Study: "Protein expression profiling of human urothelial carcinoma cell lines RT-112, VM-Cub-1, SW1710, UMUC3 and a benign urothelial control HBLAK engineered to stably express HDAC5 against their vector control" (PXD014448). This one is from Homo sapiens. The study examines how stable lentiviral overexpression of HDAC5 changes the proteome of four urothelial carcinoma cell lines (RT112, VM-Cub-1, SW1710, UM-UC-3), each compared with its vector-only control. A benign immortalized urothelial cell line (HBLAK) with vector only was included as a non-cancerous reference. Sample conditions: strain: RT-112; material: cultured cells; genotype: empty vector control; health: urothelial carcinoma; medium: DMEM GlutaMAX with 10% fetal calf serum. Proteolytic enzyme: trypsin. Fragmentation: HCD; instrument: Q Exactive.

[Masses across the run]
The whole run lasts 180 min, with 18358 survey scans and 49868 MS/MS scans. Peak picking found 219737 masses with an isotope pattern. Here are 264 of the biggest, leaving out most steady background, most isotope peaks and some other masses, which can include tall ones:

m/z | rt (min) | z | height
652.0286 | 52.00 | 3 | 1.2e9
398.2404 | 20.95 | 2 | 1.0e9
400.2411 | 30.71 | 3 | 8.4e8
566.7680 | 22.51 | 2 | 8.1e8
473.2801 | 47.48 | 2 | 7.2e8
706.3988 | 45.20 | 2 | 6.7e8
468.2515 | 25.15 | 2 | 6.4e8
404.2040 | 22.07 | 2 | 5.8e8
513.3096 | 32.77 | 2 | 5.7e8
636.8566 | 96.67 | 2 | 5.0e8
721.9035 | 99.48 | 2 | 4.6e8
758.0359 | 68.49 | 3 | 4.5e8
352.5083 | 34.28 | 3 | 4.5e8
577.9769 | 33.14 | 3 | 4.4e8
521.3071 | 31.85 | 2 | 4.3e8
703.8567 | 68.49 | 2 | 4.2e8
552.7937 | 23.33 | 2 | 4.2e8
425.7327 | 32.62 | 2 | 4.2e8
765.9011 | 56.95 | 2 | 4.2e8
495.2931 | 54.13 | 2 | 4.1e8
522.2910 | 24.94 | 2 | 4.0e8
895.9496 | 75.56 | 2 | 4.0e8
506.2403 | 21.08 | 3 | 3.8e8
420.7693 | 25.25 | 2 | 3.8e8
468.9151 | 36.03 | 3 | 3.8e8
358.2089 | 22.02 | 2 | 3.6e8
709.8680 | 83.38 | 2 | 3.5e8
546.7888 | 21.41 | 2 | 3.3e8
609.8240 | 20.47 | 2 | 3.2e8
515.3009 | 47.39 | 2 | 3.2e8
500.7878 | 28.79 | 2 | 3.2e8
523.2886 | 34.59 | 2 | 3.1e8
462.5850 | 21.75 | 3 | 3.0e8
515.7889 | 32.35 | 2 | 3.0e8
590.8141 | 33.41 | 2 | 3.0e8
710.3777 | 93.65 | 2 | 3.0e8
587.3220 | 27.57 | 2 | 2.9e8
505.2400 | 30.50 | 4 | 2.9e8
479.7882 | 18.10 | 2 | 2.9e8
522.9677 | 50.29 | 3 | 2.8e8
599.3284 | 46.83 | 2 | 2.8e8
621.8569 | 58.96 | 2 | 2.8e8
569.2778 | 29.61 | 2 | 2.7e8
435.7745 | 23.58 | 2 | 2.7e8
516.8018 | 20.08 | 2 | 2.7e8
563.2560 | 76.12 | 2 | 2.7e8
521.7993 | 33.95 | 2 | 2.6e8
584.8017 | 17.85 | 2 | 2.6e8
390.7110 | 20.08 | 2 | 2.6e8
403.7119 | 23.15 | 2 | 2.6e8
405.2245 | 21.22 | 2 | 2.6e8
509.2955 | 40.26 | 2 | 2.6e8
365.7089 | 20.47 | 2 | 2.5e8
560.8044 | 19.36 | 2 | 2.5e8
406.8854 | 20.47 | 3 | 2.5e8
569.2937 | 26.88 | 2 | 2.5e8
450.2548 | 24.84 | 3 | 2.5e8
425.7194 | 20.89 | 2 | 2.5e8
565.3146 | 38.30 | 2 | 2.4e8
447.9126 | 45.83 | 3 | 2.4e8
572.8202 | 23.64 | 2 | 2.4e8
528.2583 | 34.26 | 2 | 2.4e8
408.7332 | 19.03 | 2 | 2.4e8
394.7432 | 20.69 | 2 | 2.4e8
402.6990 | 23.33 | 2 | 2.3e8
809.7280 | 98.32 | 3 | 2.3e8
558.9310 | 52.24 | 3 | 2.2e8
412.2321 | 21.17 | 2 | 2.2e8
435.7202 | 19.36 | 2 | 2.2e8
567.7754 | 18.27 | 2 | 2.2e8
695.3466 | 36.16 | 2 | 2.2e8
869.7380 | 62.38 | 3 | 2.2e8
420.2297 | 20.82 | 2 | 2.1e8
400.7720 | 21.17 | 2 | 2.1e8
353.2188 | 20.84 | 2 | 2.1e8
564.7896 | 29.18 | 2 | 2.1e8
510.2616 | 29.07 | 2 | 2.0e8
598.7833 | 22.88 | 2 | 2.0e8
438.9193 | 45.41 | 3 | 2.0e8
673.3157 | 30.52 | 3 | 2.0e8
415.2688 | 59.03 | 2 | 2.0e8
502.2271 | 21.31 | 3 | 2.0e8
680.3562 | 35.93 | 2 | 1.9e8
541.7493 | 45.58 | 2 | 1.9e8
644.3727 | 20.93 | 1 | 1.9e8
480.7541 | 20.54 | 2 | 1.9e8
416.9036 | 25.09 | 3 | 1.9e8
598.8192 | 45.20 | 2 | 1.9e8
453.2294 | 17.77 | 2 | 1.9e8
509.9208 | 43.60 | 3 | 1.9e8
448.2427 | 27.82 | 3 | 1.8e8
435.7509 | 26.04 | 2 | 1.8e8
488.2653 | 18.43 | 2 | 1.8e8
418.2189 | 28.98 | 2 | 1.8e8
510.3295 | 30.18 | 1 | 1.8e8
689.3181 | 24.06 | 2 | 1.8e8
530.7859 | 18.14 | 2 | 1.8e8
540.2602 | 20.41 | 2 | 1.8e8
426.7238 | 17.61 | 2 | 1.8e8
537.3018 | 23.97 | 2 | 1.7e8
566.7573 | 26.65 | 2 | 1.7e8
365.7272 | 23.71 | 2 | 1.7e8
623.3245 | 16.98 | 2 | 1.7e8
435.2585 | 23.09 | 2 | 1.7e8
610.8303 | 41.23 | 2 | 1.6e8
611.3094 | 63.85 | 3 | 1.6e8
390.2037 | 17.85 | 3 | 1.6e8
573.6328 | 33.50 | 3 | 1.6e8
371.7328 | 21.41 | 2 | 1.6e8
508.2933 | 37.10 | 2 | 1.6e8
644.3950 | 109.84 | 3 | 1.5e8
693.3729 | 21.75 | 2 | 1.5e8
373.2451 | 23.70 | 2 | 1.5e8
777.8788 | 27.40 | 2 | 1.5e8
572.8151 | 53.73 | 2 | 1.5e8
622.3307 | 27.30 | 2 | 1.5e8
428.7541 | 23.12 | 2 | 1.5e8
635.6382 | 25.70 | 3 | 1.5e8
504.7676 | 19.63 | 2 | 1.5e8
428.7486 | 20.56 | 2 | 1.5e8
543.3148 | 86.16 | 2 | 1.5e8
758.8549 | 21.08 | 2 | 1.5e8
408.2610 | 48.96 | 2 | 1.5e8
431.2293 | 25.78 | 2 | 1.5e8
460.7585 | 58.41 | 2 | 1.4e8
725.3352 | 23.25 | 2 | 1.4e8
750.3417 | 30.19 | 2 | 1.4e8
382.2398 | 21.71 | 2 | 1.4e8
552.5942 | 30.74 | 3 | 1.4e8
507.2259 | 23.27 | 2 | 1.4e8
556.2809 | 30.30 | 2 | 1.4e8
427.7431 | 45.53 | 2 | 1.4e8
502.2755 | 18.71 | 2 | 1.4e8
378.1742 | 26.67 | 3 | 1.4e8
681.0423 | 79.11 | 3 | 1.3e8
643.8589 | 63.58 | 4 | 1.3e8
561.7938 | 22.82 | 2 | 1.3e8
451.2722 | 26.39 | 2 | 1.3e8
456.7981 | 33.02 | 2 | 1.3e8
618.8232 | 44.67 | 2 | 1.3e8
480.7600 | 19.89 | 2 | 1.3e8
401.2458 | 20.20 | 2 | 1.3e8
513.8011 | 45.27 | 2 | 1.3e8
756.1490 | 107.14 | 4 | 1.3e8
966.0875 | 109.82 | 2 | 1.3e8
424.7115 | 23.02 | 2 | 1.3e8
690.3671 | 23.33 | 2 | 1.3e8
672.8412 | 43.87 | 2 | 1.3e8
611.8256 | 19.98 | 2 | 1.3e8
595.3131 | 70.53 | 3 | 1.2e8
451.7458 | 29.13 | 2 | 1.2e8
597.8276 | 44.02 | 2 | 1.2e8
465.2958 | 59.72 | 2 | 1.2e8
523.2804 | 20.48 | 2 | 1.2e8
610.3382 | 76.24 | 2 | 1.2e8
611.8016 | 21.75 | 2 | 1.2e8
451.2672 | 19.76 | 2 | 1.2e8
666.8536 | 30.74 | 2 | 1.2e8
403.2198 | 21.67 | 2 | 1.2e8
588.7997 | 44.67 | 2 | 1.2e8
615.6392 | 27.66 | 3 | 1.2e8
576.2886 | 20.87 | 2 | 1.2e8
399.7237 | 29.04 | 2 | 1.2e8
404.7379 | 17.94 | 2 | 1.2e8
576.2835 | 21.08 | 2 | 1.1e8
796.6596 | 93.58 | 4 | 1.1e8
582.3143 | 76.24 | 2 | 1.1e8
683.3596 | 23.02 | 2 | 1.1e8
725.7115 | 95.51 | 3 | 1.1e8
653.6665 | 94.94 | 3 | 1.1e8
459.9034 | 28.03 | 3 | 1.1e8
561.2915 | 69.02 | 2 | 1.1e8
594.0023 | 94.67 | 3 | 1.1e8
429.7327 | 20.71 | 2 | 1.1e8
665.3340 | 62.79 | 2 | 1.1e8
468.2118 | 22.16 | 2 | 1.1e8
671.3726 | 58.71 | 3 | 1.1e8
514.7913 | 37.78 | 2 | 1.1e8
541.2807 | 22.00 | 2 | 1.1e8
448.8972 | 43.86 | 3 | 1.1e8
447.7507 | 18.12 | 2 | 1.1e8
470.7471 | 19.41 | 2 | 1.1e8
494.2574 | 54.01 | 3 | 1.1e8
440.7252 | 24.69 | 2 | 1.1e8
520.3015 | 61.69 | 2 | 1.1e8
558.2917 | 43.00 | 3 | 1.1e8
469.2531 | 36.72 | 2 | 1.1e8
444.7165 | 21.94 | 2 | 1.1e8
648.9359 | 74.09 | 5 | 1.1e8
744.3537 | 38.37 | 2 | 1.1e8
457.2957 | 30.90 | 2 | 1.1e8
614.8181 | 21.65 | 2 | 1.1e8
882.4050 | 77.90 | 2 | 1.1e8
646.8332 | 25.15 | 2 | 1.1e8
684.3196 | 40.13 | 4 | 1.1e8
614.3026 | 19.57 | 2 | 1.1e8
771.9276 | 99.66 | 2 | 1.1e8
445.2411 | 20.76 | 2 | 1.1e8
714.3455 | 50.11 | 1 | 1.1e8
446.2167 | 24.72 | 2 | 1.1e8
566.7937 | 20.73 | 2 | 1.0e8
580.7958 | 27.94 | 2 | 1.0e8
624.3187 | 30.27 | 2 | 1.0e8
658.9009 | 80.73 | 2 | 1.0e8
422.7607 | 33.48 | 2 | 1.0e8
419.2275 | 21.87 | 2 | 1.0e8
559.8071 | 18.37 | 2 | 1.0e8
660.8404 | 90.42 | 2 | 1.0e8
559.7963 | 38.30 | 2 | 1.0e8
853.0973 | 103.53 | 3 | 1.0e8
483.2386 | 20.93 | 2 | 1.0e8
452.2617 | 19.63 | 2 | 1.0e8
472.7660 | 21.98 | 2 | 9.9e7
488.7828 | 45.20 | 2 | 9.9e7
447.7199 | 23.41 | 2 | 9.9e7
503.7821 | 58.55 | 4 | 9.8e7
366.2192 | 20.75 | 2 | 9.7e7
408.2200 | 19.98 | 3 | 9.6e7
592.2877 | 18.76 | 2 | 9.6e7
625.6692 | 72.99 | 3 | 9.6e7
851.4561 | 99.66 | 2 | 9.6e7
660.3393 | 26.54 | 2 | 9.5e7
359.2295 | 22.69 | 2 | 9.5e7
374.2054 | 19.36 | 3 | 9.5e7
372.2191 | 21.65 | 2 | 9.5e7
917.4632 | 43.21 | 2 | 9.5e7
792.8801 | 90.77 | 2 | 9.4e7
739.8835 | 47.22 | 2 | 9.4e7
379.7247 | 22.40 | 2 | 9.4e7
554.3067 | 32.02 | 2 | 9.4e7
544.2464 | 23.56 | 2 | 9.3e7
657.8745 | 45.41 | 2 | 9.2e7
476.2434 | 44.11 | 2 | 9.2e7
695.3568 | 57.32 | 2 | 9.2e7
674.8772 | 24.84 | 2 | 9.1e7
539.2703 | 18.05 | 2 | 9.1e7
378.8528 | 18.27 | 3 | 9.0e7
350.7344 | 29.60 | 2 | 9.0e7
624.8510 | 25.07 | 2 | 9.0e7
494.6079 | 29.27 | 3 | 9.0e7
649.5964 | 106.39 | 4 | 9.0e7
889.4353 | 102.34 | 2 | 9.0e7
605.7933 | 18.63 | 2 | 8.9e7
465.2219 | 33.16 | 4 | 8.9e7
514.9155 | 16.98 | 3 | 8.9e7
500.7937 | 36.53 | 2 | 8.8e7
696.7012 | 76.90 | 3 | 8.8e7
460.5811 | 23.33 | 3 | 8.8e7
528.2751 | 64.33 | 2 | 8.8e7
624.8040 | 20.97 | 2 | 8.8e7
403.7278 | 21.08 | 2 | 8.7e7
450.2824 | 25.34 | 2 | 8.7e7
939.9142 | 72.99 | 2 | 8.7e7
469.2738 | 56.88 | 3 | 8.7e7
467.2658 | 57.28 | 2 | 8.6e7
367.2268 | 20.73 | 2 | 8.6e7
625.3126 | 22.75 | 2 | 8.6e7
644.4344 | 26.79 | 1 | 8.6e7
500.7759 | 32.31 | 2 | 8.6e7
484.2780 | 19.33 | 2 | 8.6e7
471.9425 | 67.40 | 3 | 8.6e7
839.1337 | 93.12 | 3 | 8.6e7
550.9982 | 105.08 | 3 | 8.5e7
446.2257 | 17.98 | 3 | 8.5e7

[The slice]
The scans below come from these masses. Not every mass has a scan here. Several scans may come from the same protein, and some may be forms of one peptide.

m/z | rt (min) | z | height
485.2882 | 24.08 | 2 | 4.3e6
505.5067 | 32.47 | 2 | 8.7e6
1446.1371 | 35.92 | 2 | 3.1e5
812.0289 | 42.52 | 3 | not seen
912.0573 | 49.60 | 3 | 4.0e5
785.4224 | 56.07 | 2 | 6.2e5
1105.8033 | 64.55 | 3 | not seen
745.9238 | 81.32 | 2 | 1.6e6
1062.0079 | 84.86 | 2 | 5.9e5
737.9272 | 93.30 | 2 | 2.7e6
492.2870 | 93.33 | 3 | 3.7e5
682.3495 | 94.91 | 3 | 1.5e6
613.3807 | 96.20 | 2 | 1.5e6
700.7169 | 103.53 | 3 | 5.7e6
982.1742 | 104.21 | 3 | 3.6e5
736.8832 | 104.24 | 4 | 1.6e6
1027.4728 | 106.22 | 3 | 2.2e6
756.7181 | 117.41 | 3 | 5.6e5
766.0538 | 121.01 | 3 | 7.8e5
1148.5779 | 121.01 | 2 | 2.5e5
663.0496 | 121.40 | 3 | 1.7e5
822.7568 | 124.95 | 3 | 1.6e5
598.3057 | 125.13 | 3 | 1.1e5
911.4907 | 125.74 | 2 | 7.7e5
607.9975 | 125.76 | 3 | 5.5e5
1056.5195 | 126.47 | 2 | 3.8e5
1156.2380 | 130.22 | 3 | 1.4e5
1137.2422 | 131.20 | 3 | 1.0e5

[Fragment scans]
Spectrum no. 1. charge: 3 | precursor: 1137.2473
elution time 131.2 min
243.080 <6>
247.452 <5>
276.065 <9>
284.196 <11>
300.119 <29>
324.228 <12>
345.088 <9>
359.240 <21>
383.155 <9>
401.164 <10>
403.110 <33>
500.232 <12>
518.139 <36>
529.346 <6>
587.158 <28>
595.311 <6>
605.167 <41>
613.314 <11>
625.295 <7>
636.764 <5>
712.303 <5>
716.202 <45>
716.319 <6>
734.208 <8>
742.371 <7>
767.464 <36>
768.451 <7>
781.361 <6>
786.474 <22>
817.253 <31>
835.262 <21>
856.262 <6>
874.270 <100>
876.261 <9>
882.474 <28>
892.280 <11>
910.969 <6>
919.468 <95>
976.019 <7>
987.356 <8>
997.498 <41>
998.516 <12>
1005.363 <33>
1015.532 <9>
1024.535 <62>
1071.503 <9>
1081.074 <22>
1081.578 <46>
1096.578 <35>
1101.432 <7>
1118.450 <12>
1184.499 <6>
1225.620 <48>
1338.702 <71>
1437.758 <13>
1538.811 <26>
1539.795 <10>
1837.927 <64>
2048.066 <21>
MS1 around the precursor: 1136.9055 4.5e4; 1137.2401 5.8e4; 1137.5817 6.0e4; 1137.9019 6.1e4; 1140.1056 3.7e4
Peptide candidates:
- C[+57.0215]VC[+57.0215]DSETGLLLLPLPSDTVLEVDDHTAVALR selected as M+1, good, 90%
Labelled peaks: 359.24 = y_3, 529.35 = y_5, 767.46 = y_7, 882.47 = y_8, 997.50 = y_9, 1096.58 = y_10, 1225.62 = y_11, 613.31 = y_11 2+, 1338.70 = y_12, 1437.76 = y_13, 1538.81 = y_14, 1837.93 = y_17, 919.47 = y_17 2+, 976.02 = y_18 2+, 2048.07 = y_19, 1024.54 = y_19 2+, 1081.07 = y_20 2+, 910.97 = y_17-NH3 2+, 1015.53 = y_19-H2O 2+, 276.07 = int. C[+57.0215]D, 284.20 = int. GLL, 300.12 = int. PSD, 324.23 = int. LLP, 401.16 = int. PSDT, 500.23 = int. PSDTV, 1081.58 = y_20 2+ isotope

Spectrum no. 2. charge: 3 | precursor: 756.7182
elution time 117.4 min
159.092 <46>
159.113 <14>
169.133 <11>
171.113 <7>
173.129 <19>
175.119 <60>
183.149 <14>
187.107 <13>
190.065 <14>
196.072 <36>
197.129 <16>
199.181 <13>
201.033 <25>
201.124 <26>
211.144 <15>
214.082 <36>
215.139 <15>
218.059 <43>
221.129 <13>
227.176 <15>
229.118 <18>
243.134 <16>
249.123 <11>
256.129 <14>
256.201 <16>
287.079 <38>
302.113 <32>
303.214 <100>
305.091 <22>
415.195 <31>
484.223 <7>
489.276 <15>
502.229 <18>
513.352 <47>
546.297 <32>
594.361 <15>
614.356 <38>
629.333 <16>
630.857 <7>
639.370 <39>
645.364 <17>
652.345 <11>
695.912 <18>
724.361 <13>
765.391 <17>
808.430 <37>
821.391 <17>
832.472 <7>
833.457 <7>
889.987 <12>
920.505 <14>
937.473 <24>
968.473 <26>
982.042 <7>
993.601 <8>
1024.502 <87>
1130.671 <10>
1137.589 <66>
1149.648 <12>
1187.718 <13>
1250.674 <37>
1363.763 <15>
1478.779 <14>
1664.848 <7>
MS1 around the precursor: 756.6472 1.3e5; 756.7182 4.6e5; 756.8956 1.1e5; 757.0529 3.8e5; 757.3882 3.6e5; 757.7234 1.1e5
Peptide candidates:
- GC[+57.0215]SVSLWDLLLSEYVGADKR, firm, 99%
Labelled peaks: 175.12 = y_1, 303.21 = y_2, 489.28 = y_4, 546.30 = y_5, 645.36 = y_6, 808.43 = y_7, 937.47 = y_8, 1024.50 = y_9, 1137.59 = y_10, 1250.67 = y_11, 1363.76 = y_12, 1478.78 = y_13, 1664.85 = y_14, 218.06 = b_2, 305.09 = b_3, 287.08 = b_3-H2O, 190.07 = a_2, 159.11 = int. SV-CO, 173.13 = int. SL-CO, 187.11 = int. SV, 199.18 = int. LL-CO, 201.12 = int. SL, 227.18 = int. LL, 229.12 = int. DL, 302.11 = int. WD, 415.20 = int. LWD, 502.23 = int. SLWD, 159.09 = Imm-W

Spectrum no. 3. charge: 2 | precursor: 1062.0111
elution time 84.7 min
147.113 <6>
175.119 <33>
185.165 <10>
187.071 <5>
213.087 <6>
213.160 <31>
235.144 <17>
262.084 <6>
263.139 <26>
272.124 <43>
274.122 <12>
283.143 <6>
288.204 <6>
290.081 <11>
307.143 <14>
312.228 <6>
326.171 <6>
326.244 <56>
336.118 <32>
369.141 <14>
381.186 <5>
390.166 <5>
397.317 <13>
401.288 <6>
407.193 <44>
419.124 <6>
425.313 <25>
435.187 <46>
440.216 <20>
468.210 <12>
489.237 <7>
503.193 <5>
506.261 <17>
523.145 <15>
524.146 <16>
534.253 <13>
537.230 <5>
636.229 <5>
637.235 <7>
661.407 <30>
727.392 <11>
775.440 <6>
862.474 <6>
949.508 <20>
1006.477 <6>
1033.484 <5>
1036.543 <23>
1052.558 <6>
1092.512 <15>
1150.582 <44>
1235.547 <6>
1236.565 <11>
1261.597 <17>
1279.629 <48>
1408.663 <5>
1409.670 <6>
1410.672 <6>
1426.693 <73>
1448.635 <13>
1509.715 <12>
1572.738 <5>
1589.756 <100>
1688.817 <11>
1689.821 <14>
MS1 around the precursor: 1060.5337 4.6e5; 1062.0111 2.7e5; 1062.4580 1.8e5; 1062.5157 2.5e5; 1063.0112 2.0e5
Peptide candidates:
- VGDYVYFENSSSNPYLIR, firm, 99%
Labelled peaks: 175.12 = y_1, 288.20 = y_2, 401.29 = y_3, 661.41 = y_5, 775.44 = y_6, 862.47 = y_7, 949.51 = y_8, 1036.54 = y_9, 1150.58 = y_10, 1279.63 = y_11, 1426.69 = y_12, 1589.76 = y_13, 1688.82 = y_14, 272.12 = b_3, 435.19 = b_4, 534.25 = b_5, 1261.60 = y_11-H2O, 1408.66 = y_12-H2O, 1409.67 = y_12-NH3, 1572.74 = y_13-NH3, 407.19 = a_4, 506.26 = a_5, 235.14 = int. YV-CO, 263.14 = int. YV, 336.12 = int. GDY, 1410.67 = y_12-NH3 isotope, 1689.82 = y_14 isotope

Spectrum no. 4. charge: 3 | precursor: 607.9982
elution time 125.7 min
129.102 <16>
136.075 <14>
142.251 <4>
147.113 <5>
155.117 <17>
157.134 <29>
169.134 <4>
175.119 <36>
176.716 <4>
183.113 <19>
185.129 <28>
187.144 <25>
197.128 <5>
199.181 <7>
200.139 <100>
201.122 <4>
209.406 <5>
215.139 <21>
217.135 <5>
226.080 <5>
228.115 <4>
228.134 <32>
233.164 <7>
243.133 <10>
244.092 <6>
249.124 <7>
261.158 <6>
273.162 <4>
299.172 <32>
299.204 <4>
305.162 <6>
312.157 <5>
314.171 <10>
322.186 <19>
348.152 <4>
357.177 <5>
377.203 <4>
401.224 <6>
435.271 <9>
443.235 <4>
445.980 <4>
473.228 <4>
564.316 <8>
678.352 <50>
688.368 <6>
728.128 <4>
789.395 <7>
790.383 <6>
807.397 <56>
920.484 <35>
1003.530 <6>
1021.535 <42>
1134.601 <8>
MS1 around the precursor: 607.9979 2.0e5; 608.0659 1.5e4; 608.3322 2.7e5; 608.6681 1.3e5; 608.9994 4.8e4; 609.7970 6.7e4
Peptide candidates:
- NIAIEFLTLENEIFR, firm, 99%
Labelled peaks: 175.12 = y_1, 322.19 = y_2, 435.27 = y_3, 564.32 = y_4, 678.35 = y_5, 807.40 = y_6, 920.48 = y_7, 1021.54 = y_8, 1134.60 = y_9, 228.13 = b_2, 299.17 = b_3, 688.37 = b_6, 305.16 = y_2-NH3, 789.40 = y_6-H2O, 790.38 = y_6-NH3, 1003.53 = y_8-H2O, 200.14 = a_2, 157.13 = int. IA-CO, 185.13 = int. IA, 187.14 = int. LT-CO, 197.13 = int. LT-H2O, 215.14 = int. LT, 226.08 = int. EN-H2O, 233.16 = int. FL-CO, 243.13 = int. IE, 244.09 = int. EN, 261.16 = int. FL, 314.17 = int. AIE, 357.18 = int. LEN

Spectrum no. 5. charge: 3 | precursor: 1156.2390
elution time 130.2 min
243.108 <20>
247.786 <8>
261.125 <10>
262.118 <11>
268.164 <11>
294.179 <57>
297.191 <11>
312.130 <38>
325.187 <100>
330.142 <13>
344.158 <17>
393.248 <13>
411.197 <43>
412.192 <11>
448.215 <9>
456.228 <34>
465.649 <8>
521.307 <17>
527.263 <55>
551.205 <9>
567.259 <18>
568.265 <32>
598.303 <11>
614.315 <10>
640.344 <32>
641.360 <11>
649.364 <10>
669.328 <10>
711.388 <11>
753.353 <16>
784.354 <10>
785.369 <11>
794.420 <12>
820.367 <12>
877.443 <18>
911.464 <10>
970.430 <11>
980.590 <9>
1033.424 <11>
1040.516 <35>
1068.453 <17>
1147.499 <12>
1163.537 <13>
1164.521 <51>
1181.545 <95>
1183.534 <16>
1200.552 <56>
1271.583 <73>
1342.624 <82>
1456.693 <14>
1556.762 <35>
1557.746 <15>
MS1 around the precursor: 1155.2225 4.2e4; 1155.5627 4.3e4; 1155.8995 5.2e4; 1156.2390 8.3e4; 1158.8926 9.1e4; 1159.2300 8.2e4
Peptide candidates:
- NQSVFNFC[+57.0215]AIPQVM[+15.9949]AIATLAAC[+57.0215]YNNQQVFK selected as M+3, good, 90%
Labelled peaks: 294.18 = y_2, 393.25 = y_3, 521.31 = y_4, 649.36 = y_5, 325.19 = y_5 2+, 877.44 = y_7, 1040.52 = y_8, 1200.55 = y_9, 1271.58 = y_10, 1342.62 = y_11, 1556.76 = y_13, 243.11 = b_2, 330.14 = b_3, 1068.45 = b_9, 1181.55 = b_10, 1183.53 = y_9-NH3, 312.13 = b_3-H2O, 411.20 = b_4-H2O, 820.37 = b_7-NH3, 1163.54 = b_10-H2O, 1164.52 = b_10-NH3, 262.12 = int. FN, 448.22 = int. SVFN

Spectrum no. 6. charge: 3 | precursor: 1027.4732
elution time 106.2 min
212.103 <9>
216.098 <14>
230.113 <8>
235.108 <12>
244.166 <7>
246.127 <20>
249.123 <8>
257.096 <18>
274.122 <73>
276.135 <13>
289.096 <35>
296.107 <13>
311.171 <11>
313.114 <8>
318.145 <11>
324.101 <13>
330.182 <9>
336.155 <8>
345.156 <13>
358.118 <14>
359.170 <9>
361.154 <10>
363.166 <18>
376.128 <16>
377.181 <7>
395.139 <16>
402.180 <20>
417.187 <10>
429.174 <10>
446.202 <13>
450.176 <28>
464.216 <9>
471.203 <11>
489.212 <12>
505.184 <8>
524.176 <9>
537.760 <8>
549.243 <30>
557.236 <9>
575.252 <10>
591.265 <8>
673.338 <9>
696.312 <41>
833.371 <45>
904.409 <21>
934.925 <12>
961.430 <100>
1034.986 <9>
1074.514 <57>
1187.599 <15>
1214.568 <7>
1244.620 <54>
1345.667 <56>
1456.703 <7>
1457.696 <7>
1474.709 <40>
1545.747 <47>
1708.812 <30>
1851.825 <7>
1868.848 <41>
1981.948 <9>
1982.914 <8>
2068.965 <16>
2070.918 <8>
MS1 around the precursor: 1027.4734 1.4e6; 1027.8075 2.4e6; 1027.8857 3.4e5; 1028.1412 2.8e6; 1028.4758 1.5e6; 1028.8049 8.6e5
Peptide candidates:
- LC[+57.0215]QSFQTFSIC[+57.0215]YAETGLLGAHFVC[+57.0215]DR, firm, 99%
Labelled peaks: 450.18 = y_3, 549.24 = y_4, 696.31 = y_5, 833.37 = y_6, 417.19 = y_6 2+, 904.41 = y_7, 961.43 = y_8, 1074.51 = y_9, 537.76 = y_9 2+, 1187.60 = y_10, 1244.62 = y_11, 1345.67 = y_12, 673.34 = y_12 2+, 1474.71 = y_13, 1545.75 = y_14, 1708.81 = y_15, 1868.85 = y_16, 934.93 = y_16 2+, 2068.97 = y_18, 1034.99 = y_18 2+, 274.12 = b_2, 402.18 = b_3, 489.21 = b_4, 1456.70 = y_13-H2O, 1457.70 = y_13-NH3, 1851.83 = y_16-NH3, 471.20 = b_4-H2O, 246.13 = a_2, 212.10 = int. QT-H2O, 216.10 = int. QS, 230.11 = int. QT, 235.11 = int. SF, 249.12 = int. TF, 276.14 = int. FQ, 289.10 = int. C[+57.0215]Q, 296.11 = int. C[+57.0215]Y-CO, 318.15 = int. TFS-H2O, 324.10 = int. C[+57.0215]Y, 336.16 = int. TFS, 345.16 = int. QSF-H2O, 358.12 = int. C[+57.0215]QS-H2O, 359.17 = int. FQT-H2O, 361.15 = int. SIC[+57.0215], 363.17 = int. QSF, 376.13 = int. C[+57.0215]QS, 377.18 = int. FQT, 395.14 = int. C[+57.0215]YA, 464.22 = int. SFQT

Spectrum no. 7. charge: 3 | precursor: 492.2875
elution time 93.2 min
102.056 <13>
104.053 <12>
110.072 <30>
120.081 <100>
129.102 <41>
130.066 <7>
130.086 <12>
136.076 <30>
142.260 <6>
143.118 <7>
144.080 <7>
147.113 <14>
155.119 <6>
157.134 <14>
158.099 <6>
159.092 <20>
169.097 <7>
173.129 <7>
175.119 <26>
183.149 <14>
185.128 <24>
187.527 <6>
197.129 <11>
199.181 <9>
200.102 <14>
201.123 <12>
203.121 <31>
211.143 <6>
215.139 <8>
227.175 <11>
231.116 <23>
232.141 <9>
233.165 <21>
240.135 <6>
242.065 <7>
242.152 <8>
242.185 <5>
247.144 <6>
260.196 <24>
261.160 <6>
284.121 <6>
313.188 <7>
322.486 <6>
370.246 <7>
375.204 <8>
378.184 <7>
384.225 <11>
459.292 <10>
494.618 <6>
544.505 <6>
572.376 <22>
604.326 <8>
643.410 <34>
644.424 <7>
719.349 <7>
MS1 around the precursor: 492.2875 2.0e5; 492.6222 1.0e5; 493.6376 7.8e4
Peptide candidates:
- MVFINNIALAQIK, firm, 99%
Labelled peaks: 147.11 = y_1, 260.20 = y_2, 459.29 = y_4, 572.38 = y_5, 643.41 = y_6, 231.12 = b_2, 378.18 = b_3, 719.35 = b_6, 129.10 = y_1-H2O, 130.09 = y_1-NH3, 242.19 = y_2-H2O, 370.25 = y_3-H2O, 203.12 = a_2, 313.19 = int. LAQ, 375.20 = int. FIN, 384.23 = int. ALAQ, 104.05 = Imm-M, 120.08 = Imm-F

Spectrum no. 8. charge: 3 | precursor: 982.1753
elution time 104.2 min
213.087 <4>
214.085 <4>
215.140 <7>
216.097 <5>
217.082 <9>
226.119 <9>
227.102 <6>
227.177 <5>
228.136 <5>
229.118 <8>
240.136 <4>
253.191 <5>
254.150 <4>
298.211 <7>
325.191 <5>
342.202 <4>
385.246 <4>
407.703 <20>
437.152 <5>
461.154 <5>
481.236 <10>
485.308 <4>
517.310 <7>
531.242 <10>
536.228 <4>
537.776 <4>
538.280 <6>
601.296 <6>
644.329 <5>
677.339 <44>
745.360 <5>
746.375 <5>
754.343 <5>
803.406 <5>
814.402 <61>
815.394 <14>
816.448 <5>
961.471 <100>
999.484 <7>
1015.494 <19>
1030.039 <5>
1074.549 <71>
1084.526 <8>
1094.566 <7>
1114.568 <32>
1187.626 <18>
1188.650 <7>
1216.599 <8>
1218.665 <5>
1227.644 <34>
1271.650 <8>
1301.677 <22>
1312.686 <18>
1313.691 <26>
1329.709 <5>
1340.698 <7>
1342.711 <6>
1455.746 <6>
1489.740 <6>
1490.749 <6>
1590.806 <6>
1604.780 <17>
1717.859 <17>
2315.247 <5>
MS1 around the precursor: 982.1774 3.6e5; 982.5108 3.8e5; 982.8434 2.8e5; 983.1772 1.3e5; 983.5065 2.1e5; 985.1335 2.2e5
Peptide candidates:
- LALSEEDKEVIIDSTNIIFHC[+57.0215]AATVR, firm, 99%
Labelled peaks: 517.31 = y_5, 677.34 = y_6, 814.40 = y_7, 407.70 = y_7 2+, 961.47 = y_8, 481.24 = y_8 2+, 1074.55 = y_9, 537.78 = y_9 2+, 1187.63 = y_10, 1301.68 = y_11, 1489.74 = y_13, 1604.78 = y_14, 1717.86 = y_15, 1030.04 = y_18 2+, 298.21 = b_3, 385.25 = b_4, 1015.49 = b_9, 1114.57 = b_10, 1227.64 = b_11, 1455.75 = b_13, 1271.65 = y_22-H2O 2+, 216.10 = int. TN, 217.08 = int. SE, 227.18 = int. II, 228.14 = int. NI, 229.12 = int. EV, 342.20 = int. EVI, 461.15 = int. SEED, 1490.75 = y_13 isotope

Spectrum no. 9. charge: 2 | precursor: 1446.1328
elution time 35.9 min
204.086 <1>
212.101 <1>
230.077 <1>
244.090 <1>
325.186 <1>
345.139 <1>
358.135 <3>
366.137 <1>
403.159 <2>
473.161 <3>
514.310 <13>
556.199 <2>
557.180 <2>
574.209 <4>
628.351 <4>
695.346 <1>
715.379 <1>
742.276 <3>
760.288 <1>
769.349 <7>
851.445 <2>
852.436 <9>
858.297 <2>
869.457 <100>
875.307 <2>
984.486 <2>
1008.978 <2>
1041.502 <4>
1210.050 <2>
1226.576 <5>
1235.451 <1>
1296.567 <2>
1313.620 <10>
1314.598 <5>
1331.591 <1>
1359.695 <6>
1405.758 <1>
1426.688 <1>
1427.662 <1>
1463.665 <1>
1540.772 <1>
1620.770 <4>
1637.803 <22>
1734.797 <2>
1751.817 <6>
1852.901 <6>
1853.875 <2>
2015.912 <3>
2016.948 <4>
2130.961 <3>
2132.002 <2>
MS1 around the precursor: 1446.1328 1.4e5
Peptide candidates:
- NDQDTWDYTN[+0.9840]PNLSGQGDPGSNPNKR, tentative, 60%
Labelled peaks: 514.31 = y_4, 628.35 = y_5, 715.38 = y_6, 869.46 = y_8, 984.49 = y_9, 1041.50 = y_10, 1226.58 = y_12, 1313.62 = y_13, 1426.69 = y_14, 1540.77 = y_15, 1637.80 = y_16, 1853.88 = y_18, 2016.95 = y_19, 1008.98 = y_19 2+, 1210.05 = y_22 2+, 1331.59 = y_24 2+, 230.08 = b_2, 358.14 = b_3, 473.16 = b_4, 574.21 = b_5, 760.29 = b_6, 875.31 = b_7, 851.45 = y_8-H2O, 852.44 = y_8-NH3, 1620.77 = y_16-NH3, 1734.80 = y_17-H2O, 556.20 = b_5-H2O, 557.18 = b_5-NH3, 742.28 = b_6-H2O, 858.30 = b_7-NH3, 212.10 = int. PN, 244.09 = int. DQ, 325.19 = int. PNL, 345.14 = int. QDT, 403.16 = int. DTW

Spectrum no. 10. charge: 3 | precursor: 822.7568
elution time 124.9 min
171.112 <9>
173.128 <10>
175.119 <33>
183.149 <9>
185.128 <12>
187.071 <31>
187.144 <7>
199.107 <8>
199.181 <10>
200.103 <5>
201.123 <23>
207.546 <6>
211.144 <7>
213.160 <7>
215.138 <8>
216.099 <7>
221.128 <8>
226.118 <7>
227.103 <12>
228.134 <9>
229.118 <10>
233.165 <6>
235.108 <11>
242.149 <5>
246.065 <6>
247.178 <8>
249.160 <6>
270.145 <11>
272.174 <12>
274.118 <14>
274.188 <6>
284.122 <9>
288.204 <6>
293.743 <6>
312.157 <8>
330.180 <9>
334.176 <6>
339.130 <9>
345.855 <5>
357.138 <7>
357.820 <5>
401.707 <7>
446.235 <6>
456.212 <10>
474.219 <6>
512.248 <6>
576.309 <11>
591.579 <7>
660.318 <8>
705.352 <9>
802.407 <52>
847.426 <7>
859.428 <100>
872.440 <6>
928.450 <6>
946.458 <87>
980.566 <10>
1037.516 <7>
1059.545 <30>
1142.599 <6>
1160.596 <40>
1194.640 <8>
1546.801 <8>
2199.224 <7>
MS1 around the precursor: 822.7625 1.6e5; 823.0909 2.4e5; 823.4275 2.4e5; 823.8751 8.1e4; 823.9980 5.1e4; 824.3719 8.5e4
Peptide candidates:
- GESTVLSFVSWLTLSGPEQSSVR, firm, 99%
Labelled peaks: 175.12 = y_1, 274.19 = y_2, 576.31 = y_5, 705.35 = y_6, 802.41 = y_7, 401.71 = y_7 2+, 859.43 = y_8, 946.46 = y_9, 1059.55 = y_10, 1160.60 = y_11, 1546.80 = y_14, 187.07 = b_2, 474.22 = b_5, 928.45 = y_9-H2O, 357.14 = b_4-H2O, 456.21 = b_5-H2O, 173.13 = int. TV-CO, 187.14 = int. LT-CO, 199.11 = int. PE-CO, 201.12 = int. TV, 213.16 = int. VL, 215.14 = int. LT, 216.10 = int. QS, 227.10 = int. PE, 235.11 = int. SF, 274.12 = int. SW, 284.12 = int. GPE, 334.18 = int. SFV

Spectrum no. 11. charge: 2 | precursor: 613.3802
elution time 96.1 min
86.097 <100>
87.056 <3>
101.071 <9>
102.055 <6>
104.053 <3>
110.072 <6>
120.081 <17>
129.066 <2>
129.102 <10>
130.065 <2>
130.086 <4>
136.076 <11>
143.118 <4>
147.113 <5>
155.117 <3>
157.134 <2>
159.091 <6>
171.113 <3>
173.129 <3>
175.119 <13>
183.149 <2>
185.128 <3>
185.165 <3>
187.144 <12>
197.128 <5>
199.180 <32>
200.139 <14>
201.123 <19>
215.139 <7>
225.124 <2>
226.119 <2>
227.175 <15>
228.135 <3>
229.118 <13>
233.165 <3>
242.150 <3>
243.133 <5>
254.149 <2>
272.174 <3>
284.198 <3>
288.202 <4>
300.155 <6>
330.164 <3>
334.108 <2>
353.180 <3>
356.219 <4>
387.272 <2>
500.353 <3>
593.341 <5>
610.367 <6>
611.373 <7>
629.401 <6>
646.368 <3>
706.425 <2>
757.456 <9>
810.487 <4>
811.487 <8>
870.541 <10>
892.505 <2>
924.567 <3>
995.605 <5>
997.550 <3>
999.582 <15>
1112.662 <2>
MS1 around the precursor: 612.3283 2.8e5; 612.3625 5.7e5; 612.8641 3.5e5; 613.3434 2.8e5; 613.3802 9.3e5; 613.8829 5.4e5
Peptide candidates:
- LLELQELVLR, firm, 99%
Labelled peaks: 175.12 = y_1, 288.20 = y_2, 387.27 = y_3, 500.35 = y_4, 629.40 = y_5, 757.46 = y_6, 870.54 = y_7, 999.58 = y_8, 1112.66 = y_9, 227.18 = b_2, 356.22 = b_3, 199.18 = a_2, 215.14 = int. LE-CO, 225.12 = int. LE-H2O, 242.15 = int. LQ, 243.13 = int. LE, 86.10 = Imm-L/I, 101.07 = Imm-Q, 102.06 = Imm-E

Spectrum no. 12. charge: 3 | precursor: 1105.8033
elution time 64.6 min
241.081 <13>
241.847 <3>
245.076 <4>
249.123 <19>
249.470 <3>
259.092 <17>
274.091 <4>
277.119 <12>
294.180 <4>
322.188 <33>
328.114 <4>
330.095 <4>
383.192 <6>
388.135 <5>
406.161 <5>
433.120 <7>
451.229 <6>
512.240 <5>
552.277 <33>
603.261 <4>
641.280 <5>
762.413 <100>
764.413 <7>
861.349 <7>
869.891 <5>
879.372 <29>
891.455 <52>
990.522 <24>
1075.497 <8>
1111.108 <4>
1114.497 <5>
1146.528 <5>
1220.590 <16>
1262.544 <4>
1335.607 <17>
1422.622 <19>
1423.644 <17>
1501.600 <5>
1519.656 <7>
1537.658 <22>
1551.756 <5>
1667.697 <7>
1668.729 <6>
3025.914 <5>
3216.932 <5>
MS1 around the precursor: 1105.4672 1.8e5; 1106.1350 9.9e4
Peptide candidates: no peptide assigned

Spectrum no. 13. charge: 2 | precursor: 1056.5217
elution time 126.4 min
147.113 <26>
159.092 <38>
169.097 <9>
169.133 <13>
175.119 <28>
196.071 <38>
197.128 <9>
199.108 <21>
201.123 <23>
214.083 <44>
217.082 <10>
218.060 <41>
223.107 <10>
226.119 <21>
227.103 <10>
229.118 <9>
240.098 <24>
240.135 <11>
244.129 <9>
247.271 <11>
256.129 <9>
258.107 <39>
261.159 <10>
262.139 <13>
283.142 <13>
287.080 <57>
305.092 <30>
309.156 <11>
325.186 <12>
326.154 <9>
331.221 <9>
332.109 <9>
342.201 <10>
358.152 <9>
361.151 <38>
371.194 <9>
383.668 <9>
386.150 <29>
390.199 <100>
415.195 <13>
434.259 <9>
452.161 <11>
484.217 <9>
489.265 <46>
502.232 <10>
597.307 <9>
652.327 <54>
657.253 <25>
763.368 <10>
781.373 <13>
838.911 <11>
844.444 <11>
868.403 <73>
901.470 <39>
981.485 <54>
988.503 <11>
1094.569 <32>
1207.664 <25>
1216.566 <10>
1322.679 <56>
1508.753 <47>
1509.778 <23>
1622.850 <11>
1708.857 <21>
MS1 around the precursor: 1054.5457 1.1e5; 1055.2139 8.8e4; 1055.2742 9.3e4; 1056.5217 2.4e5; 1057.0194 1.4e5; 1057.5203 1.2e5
Compared with scan 2, the neutral mass is about 156.10 Da lighter. Shared peaks include scan 2's b_2 and b_3. Shifted by that mass: scan 2's y_2 to 147.11 (y_1 here), y_5 to 390.20 (y_4 here), y_6 to 489.27 (y_5 here), y_7 to 652.33 (y_6 here), y_8 to 781.37 (y_7 here).
Peptide candidates:
- GC[+57.0215]SVSLWDLLLSEYVGADK, firm, 99%
Labelled peaks: 147.11 = y_1, 262.14 = y_2, 390.20 = y_4, 489.27 = y_5, 652.33 = y_6, 781.37 = y_7, 868.40 = y_8, 981.49 = y_9, 1094.57 = y_10, 1207.66 = y_11, 1322.68 = y_12, 1508.75 = y_13, 1708.86 = y_15, 218.06 = b_2, 305.09 = b_3, 244.13 = y_2-H2O, 763.37 = y_7-H2O, 287.08 = b_3-H2O, 386.15 = b_4-H2O, 201.12 = int. SL, 217.08 = int. SE, 229.12 = int. DL, 342.20 = int. DLL, 415.20 = int. LWD, 502.23 = int. SLWD, 159.09 = Imm-W

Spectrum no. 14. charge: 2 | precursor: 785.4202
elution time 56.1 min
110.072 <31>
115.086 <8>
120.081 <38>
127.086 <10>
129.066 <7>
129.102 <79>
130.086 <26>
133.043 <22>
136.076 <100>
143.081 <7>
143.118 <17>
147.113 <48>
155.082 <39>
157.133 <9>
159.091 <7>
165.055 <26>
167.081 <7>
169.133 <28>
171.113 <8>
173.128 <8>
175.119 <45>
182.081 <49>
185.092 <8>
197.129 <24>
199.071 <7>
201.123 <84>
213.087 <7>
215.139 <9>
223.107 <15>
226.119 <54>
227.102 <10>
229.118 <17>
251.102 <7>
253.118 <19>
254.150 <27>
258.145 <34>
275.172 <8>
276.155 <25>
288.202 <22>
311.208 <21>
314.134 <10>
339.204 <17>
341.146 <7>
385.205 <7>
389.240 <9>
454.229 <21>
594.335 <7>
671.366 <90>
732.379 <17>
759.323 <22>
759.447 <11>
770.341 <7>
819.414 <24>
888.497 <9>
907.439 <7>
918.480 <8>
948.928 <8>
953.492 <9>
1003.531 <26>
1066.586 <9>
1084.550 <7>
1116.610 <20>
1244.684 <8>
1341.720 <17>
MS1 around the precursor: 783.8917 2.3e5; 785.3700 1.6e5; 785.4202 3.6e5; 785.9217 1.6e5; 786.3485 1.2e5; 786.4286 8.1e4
Peptide candidates:
- DLPGALDEKELIEK, firm, 99%
Labelled peaks: 147.11 = y_1, 276.16 = y_2, 389.24 = y_3, 888.50 = y_7, 1003.53 = y_8, 1116.61 = y_9, 594.34 = y_10 2+, 1244.68 = y_11, 1341.72 = y_12, 671.37 = y_12 2+, 229.12 = b_2, 454.23 = b_5, 129.10 = y_1-H2O, 130.09 = y_1-NH3, 258.15 = y_2-H2O, 201.12 = a_2, 226.12 = int. PGA, 339.20 = int. LPGA

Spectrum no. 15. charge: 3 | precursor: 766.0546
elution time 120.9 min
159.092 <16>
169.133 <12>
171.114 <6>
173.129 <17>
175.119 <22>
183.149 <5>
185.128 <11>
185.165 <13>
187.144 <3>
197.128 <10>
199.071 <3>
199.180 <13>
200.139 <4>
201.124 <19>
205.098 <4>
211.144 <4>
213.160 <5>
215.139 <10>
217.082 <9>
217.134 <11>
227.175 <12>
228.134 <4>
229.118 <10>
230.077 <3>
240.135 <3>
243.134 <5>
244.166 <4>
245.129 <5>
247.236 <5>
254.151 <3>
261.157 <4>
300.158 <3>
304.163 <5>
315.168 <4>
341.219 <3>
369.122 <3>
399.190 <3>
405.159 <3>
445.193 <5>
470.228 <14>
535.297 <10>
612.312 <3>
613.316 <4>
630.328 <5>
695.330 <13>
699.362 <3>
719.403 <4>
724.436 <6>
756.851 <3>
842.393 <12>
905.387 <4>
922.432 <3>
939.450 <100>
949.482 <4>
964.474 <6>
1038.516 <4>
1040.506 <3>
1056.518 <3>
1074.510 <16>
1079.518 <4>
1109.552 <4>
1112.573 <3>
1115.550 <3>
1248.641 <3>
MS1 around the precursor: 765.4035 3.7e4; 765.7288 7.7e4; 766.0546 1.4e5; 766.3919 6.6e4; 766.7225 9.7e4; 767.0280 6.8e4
Peptide candidates:
- WTQTLSELDLAVPFC[+57.0215]VNFR, firm, 99%
Labelled peaks: 175.12 = y_1, 535.30 = y_4, 695.33 = y_5, 842.39 = y_6, 939.45 = y_7, 470.23 = y_7 2+, 1038.52 = y_8, 1109.55 = y_9, 630.33 = b_5, 1074.51 = b_9, 922.43 = y_7-NH3, 612.31 = b_5-H2O, 169.13 = int. VP-CO, 171.11 = int. AV, 173.13 = int. LS-CO, 185.13 = int. LA, 187.14 = int. TL-CO, 197.13 = int. VP, 199.07 = int. SE-H2O, 201.12 = int. LS, 215.14 = int. TL, 217.08 = int. SE, 217.13 = int. PF-CO, 229.12 = int. LD, 243.13 = int. EL, 245.13 = int. PF, 300.16 = int. DLA, 405.16 = int. PFC[+57.0215], 445.19 = int. SELD, 159.09 = Imm-W

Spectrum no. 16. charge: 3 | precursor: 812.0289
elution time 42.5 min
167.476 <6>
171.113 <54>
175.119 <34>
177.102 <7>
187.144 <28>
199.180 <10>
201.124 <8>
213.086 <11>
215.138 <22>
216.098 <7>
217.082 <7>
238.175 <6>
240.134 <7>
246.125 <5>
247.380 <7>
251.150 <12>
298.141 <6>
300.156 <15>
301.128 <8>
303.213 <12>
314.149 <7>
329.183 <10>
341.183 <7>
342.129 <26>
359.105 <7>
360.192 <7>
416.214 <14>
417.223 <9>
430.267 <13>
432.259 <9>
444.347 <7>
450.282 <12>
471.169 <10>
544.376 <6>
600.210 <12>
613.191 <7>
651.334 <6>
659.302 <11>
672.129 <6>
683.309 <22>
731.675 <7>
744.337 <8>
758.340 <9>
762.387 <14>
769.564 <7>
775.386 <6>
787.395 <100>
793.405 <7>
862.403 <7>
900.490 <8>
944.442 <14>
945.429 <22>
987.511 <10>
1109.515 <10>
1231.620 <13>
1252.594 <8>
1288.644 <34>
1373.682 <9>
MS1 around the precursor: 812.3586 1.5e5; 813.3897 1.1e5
Peptide candidates:
- AVESC[+57.0215]PDEEEGPFSLPEEERK, firm, 99%
Labelled peaks: 303.21 = y_2, 432.26 = y_3, 787.40 = y_6, 900.49 = y_7, 987.51 = y_8, 1231.62 = y_10, 1288.64 = y_11, 944.44 = y_16 2+, 171.11 = b_2, 300.16 = b_3, 342.13 = int. PDE, 471.17 = int. PDEE

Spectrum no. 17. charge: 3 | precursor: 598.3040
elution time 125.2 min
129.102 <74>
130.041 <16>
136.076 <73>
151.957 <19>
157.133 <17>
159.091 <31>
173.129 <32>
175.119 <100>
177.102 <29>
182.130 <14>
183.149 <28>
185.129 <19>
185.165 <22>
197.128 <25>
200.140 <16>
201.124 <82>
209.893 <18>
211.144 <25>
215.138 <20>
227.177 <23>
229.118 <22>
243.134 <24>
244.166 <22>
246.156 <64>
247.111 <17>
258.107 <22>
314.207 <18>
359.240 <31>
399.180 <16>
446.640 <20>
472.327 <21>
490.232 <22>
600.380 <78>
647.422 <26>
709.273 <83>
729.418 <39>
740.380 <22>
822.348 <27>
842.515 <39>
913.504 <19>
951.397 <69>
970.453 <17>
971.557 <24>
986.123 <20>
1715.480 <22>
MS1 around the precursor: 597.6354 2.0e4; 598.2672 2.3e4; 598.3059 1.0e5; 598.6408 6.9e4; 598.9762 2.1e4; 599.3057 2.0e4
Peptide candidates:
- M[+15.9949]FE[-18.0106]TMAIEIEQLLAR, speculative, 35%
- MFE[-18.0106]TM[+15.9949]AIEIEQLLAR, speculative, 25%
- M[+15.9949]FET[-18.0106]MAIEIEQLLAR, speculative, 25%
Positional isomers that this scan does not fully resolve.
Labelled peaks (top candidate): 175.12 = y_1, 246.16 = y_2, 359.24 = y_3, 472.33 = y_4, 600.38 = y_5, 729.42 = y_6, 842.52 = y_7, 971.56 = y_8, 709.27 = b_6, 822.35 = b_7, 951.40 = b_8

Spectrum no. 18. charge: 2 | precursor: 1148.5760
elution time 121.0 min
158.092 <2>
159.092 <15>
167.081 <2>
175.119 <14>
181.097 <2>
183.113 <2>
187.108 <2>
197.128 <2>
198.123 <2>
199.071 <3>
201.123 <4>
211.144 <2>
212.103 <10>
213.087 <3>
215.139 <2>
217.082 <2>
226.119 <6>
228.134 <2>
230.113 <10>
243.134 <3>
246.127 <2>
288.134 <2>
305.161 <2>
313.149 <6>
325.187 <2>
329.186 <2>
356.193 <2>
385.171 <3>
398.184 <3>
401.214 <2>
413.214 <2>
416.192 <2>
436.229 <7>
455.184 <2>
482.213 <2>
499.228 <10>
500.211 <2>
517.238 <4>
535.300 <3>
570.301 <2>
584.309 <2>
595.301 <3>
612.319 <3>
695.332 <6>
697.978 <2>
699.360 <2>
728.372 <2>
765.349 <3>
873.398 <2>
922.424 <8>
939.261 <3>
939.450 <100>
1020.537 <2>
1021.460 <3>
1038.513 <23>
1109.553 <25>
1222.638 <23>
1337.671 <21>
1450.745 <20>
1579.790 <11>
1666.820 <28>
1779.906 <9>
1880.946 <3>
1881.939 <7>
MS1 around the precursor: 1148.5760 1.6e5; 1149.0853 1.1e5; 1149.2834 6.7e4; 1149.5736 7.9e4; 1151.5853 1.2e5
The same neutral mass as scan 15, at another charge and at about the same time. The peaks in common include that scan's y_1, y_4, y_5, y_7, y_8 and y_9.
Peptide candidates:
- WTQTLSELDLAVPFC[+57.0215]VNFR, firm, 99%
Labelled peaks: 175.12 = y_1, 436.23 = y_3, 535.30 = y_4, 695.33 = y_5, 939.45 = y_7, 1038.51 = y_8, 1109.55 = y_9, 1222.64 = y_10, 1337.67 = y_11, 1450.75 = y_12, 1579.79 = y_13, 1666.82 = y_14, 1779.91 = y_15, 1880.95 = y_16, 288.13 = b_2, 416.19 = b_3, 517.24 = b_4, 158.09 = y_1-NH3, 305.16 = y_2-NH3, 922.42 = y_7-NH3, 398.18 = b_3-H2O, 499.23 = b_4-H2O, 500.21 = b_4-NH3, 612.32 = b_5-H2O, 183.11 = int. LS-H2O, 197.13 = int. VP, 199.07 = int. SE-H2O, 201.12 = int. LS, 212.10 = int. TQ-H2O, 215.14 = int. TL, 217.08 = int. SE, 230.11 = int. TQ, 243.13 = int. EL, 159.09 = Imm-W, 1881.94 = y_16 isotope

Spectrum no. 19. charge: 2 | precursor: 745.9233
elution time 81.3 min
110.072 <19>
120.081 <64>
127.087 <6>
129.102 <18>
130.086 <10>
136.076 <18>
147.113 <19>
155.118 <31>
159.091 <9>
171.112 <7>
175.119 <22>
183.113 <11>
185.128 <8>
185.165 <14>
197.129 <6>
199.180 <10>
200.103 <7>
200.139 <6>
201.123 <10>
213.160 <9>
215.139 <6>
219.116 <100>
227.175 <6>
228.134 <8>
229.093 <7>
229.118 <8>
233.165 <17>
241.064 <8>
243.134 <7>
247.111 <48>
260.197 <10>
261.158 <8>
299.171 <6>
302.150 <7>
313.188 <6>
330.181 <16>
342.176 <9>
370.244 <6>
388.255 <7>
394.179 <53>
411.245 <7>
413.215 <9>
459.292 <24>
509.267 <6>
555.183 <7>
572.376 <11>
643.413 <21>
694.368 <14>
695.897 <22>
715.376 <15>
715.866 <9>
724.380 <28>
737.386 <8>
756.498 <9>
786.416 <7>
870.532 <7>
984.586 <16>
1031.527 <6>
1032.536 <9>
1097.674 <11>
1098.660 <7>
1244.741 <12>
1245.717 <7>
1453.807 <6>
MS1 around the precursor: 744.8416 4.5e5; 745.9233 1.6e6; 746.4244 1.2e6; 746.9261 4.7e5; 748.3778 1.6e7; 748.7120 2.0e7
Compared with scan 7, the neutral mass is about 15.99 Da heavier. Recurring here: scan 7's y_1, y_2, y_4, y_5 and y_6. Shifted by that mass: scan 7's b_2 to 247.11, b_3 to 394.18.
Peptide candidates:
- M[+15.9949]VFINNIALAQIK, firm, 99%
Labelled peaks: 147.11 = y_1, 260.20 = y_2, 388.26 = y_3, 459.29 = y_4, 572.38 = y_5, 643.41 = y_6, 756.50 = y_7, 870.53 = y_8, 984.59 = y_9, 1097.67 = y_10, 1244.74 = y_11, 247.11 = b_2, 394.18 = b_3, 129.10 = y_1-H2O, 130.09 = y_1-NH3, 370.24 = y_3-H2O, 183.11 = b_2-CH4SO, 330.18 = b_3-CH4SO, 219.12 = a_2, 185.13 = int. IA, 200.10 = int. AQ, 200.14 = int. IN-CO, 228.13 = int. IN, 229.09 = int. NN, 233.17 = int. FI-CO, 261.16 = int. FI, 299.17 = int. NIA, 313.19 = int. LAQ, 342.18 = int. INN, 413.22 = int. NNIA, 120.08 = Imm-F

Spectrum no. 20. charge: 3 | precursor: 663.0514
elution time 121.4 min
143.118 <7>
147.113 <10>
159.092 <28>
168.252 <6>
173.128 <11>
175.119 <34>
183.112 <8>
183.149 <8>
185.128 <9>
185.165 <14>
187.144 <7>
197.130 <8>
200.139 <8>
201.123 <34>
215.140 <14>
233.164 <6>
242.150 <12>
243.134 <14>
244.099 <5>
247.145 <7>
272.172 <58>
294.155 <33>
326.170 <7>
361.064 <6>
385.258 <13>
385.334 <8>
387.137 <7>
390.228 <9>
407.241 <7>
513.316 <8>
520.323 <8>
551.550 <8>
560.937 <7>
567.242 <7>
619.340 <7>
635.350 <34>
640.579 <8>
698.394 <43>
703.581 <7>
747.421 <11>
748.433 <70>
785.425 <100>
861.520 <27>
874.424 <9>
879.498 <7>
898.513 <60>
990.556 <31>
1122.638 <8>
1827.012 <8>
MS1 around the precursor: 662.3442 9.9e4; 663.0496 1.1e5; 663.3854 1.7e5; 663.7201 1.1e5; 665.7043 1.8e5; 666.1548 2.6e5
Peptide candidates:
- GHVLLDLLEVLSGQQLPR, firm, 99%
Labelled peaks: 175.12 = y_1, 272.17 = y_2, 385.26 = y_3, 513.32 = y_4, 698.39 = y_6, 785.43 = y_7, 898.51 = y_8, 294.16 = b_3, 407.24 = b_4, 520.32 = b_5, 635.35 = b_6, 748.43 = b_7, 861.52 = b_8, 990.56 = b_9, 173.13 = int. LS-CO, 183.11 = int. LS-H2O, 201.12 = int. LS, 215.14 = int. LE-CO, 242.15 = int. QL, 243.13 = int. LE

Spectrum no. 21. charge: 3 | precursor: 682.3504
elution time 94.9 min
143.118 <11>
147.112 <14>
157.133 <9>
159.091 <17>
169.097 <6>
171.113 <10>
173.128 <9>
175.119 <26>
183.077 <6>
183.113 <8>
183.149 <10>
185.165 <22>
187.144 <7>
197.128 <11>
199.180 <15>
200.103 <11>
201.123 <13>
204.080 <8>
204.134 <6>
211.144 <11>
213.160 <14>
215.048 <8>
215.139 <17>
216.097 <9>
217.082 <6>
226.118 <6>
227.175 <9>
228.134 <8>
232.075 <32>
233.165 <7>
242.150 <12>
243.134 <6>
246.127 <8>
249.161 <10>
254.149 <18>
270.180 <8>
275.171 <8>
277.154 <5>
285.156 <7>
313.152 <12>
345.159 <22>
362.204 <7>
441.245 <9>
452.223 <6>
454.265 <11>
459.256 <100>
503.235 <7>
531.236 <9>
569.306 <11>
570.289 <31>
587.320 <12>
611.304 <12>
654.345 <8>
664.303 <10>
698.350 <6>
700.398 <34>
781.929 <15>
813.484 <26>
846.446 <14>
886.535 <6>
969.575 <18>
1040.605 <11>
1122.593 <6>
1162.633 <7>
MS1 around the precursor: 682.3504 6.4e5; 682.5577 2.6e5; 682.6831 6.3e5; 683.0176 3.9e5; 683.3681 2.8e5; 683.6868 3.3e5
Peptide candidates:
- AC[+57.0215]LWGTGC[+57.0215]VAGVLLQPSGAK, firm, 99%
Labelled peaks: 147.11 = y_1, 275.17 = y_3, 362.20 = y_4, 459.26 = y_5, 587.32 = y_6, 700.40 = y_7, 813.48 = y_8, 969.58 = y_10, 1040.61 = y_11, 232.08 = b_2, 345.16 = b_3, 531.24 = b_4, 201.12 = y_2-NH3, 441.25 = y_5-H2O, 569.31 = y_6-H2O, 570.29 = y_6-NH3, 285.16 = y_6-H2O 2+, 204.08 = a_2, 143.12 = int. VA-CO, 171.11 = int. VA, 185.17 = int. VL-CO, 199.18 = int. LL-CO, 213.16 = int. VL, 216.10 = int. GTG, 226.12 = int. QP, 227.18 = int. LL, 228.13 = int. VAG, 242.15 = int. LQ, 270.18 = int. GVL, 313.15 = int. QPS, 159.09 = Imm-W

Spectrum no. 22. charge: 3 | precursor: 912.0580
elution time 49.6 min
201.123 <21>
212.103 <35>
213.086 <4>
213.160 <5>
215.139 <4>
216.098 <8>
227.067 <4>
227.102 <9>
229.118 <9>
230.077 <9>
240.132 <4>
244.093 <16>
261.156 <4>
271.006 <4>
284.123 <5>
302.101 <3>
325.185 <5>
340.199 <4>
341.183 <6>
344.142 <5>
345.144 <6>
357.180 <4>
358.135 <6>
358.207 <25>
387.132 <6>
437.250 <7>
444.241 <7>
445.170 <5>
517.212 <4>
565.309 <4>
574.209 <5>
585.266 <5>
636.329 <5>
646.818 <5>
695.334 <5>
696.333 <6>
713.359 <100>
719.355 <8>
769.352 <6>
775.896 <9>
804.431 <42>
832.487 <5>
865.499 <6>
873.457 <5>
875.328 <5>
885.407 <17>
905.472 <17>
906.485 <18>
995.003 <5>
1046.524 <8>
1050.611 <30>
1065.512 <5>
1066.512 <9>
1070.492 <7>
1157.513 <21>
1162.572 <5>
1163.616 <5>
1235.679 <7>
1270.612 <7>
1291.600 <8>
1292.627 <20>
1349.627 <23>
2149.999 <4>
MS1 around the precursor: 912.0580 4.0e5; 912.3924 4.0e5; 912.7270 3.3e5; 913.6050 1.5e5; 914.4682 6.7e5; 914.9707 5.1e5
Peptide candidates:
- NDQDTWDYTNPNLSGQGDPGSNPNK, good, 90%
Labelled peaks: 261.16 = y_2, 358.21 = y_3, 713.36 = y_7, 357.18 = y_7 2+, 885.41 = y_9, 1070.49 = y_11, 1157.51 = y_12, 1270.61 = y_13, 230.08 = b_2, 358.14 = b_3, 574.21 = b_5, 875.33 = b_7, 340.20 = y_3-H2O, 341.18 = y_3-NH3, 695.33 = y_7-H2O, 696.33 = y_7-NH3, 325.19 = int. PNL

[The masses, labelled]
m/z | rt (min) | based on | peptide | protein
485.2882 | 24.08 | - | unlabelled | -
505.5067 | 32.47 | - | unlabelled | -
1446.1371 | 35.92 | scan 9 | NDQDTWDYTN[+0.9840]PNLSGQGDPGSNPNKR (uncertain) | HNRNPL, if the peptide is right
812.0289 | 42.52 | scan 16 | AVESC[+57.0215]PDEEEGPFSLPEEERK | ARHGEF18
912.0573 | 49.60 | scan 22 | NDQDTWDYTNPNLSGQGDPGSNPNK | HNRNPL
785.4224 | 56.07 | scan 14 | DLPGALDEKELIEK | ARL8A
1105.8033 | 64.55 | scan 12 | unlabelled | -
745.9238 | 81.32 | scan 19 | M[+15.9949]VFINNIALAQIK | LRPPRC
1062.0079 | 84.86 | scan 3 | VGDYVYFENSSSNPYLIR | MTA1 (or a close relative)
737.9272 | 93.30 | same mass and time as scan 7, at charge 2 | MVFINNIALAQIK | LRPPRC
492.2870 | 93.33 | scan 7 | MVFINNIALAQIK | LRPPRC
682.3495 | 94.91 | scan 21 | AC[+57.0215]LWGTGC[+57.0215]VAGVLLQPSGAK | EPPK1
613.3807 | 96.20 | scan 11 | LLELQELVLR | GOLGA2 (or a close relative)
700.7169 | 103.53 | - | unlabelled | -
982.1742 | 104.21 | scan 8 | LALSEEDKEVIIDSTNIIFHC[+57.0215]AATVR | FAR1
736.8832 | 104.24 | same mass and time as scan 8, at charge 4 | LALSEEDKEVIIDSTNIIFHC[+57.0215]AATVR | FAR1
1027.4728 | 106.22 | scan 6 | LC[+57.0215]QSFQTFSIC[+57.0215]YAETGLLGAHFVC[+57.0215]DR | UQCRC1
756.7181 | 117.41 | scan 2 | GC[+57.0215]SVSLWDLLLSEYVGADKR | EPPK1
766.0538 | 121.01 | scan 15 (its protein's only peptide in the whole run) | WTQTLSELDLAVPFC[+57.0215]VNFR | NUDC (rests on one peptide)
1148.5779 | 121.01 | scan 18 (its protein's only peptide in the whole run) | WTQTLSELDLAVPFC[+57.0215]VNFR | NUDC (rests on one peptide)
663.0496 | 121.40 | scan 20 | GHVLLDLLEVLSGQQLPR | SYNE2
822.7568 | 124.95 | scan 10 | GESTVLSFVSWLTLSGPEQSSVR | GBF1
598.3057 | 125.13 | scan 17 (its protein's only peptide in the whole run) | M[+15.9949]FE[-18.0106]TMAIEIEQLLAR (site uncertain) | GOSR1 (rests on one peptide)
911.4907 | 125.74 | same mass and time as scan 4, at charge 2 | NIAIEFLTLENEIFR | SMC4
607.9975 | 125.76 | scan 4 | NIAIEFLTLENEIFR | SMC4
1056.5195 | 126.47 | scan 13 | GC[+57.0215]SVSLWDLLLSEYVGADK | EPPK1
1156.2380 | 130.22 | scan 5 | NQSVFNFC[+57.0215]AIPQVM[+15.9949]AIATLAAC[+57.0215]YNNQQVFK selected as M+3 | FDFT1
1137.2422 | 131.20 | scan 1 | C[+57.0215]VC[+57.0215]DSETGLLLLPLPSDTVLEVDDHTAVALR selected as M+1 | EPPK1

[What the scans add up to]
- Scans 1, 2, 13 and 21: 4 peptides of Epiplakin (EPPK1, P58107). These scans cover residues 1240-1259, 1421-1451 and 1464-1483 of its 5088 residues.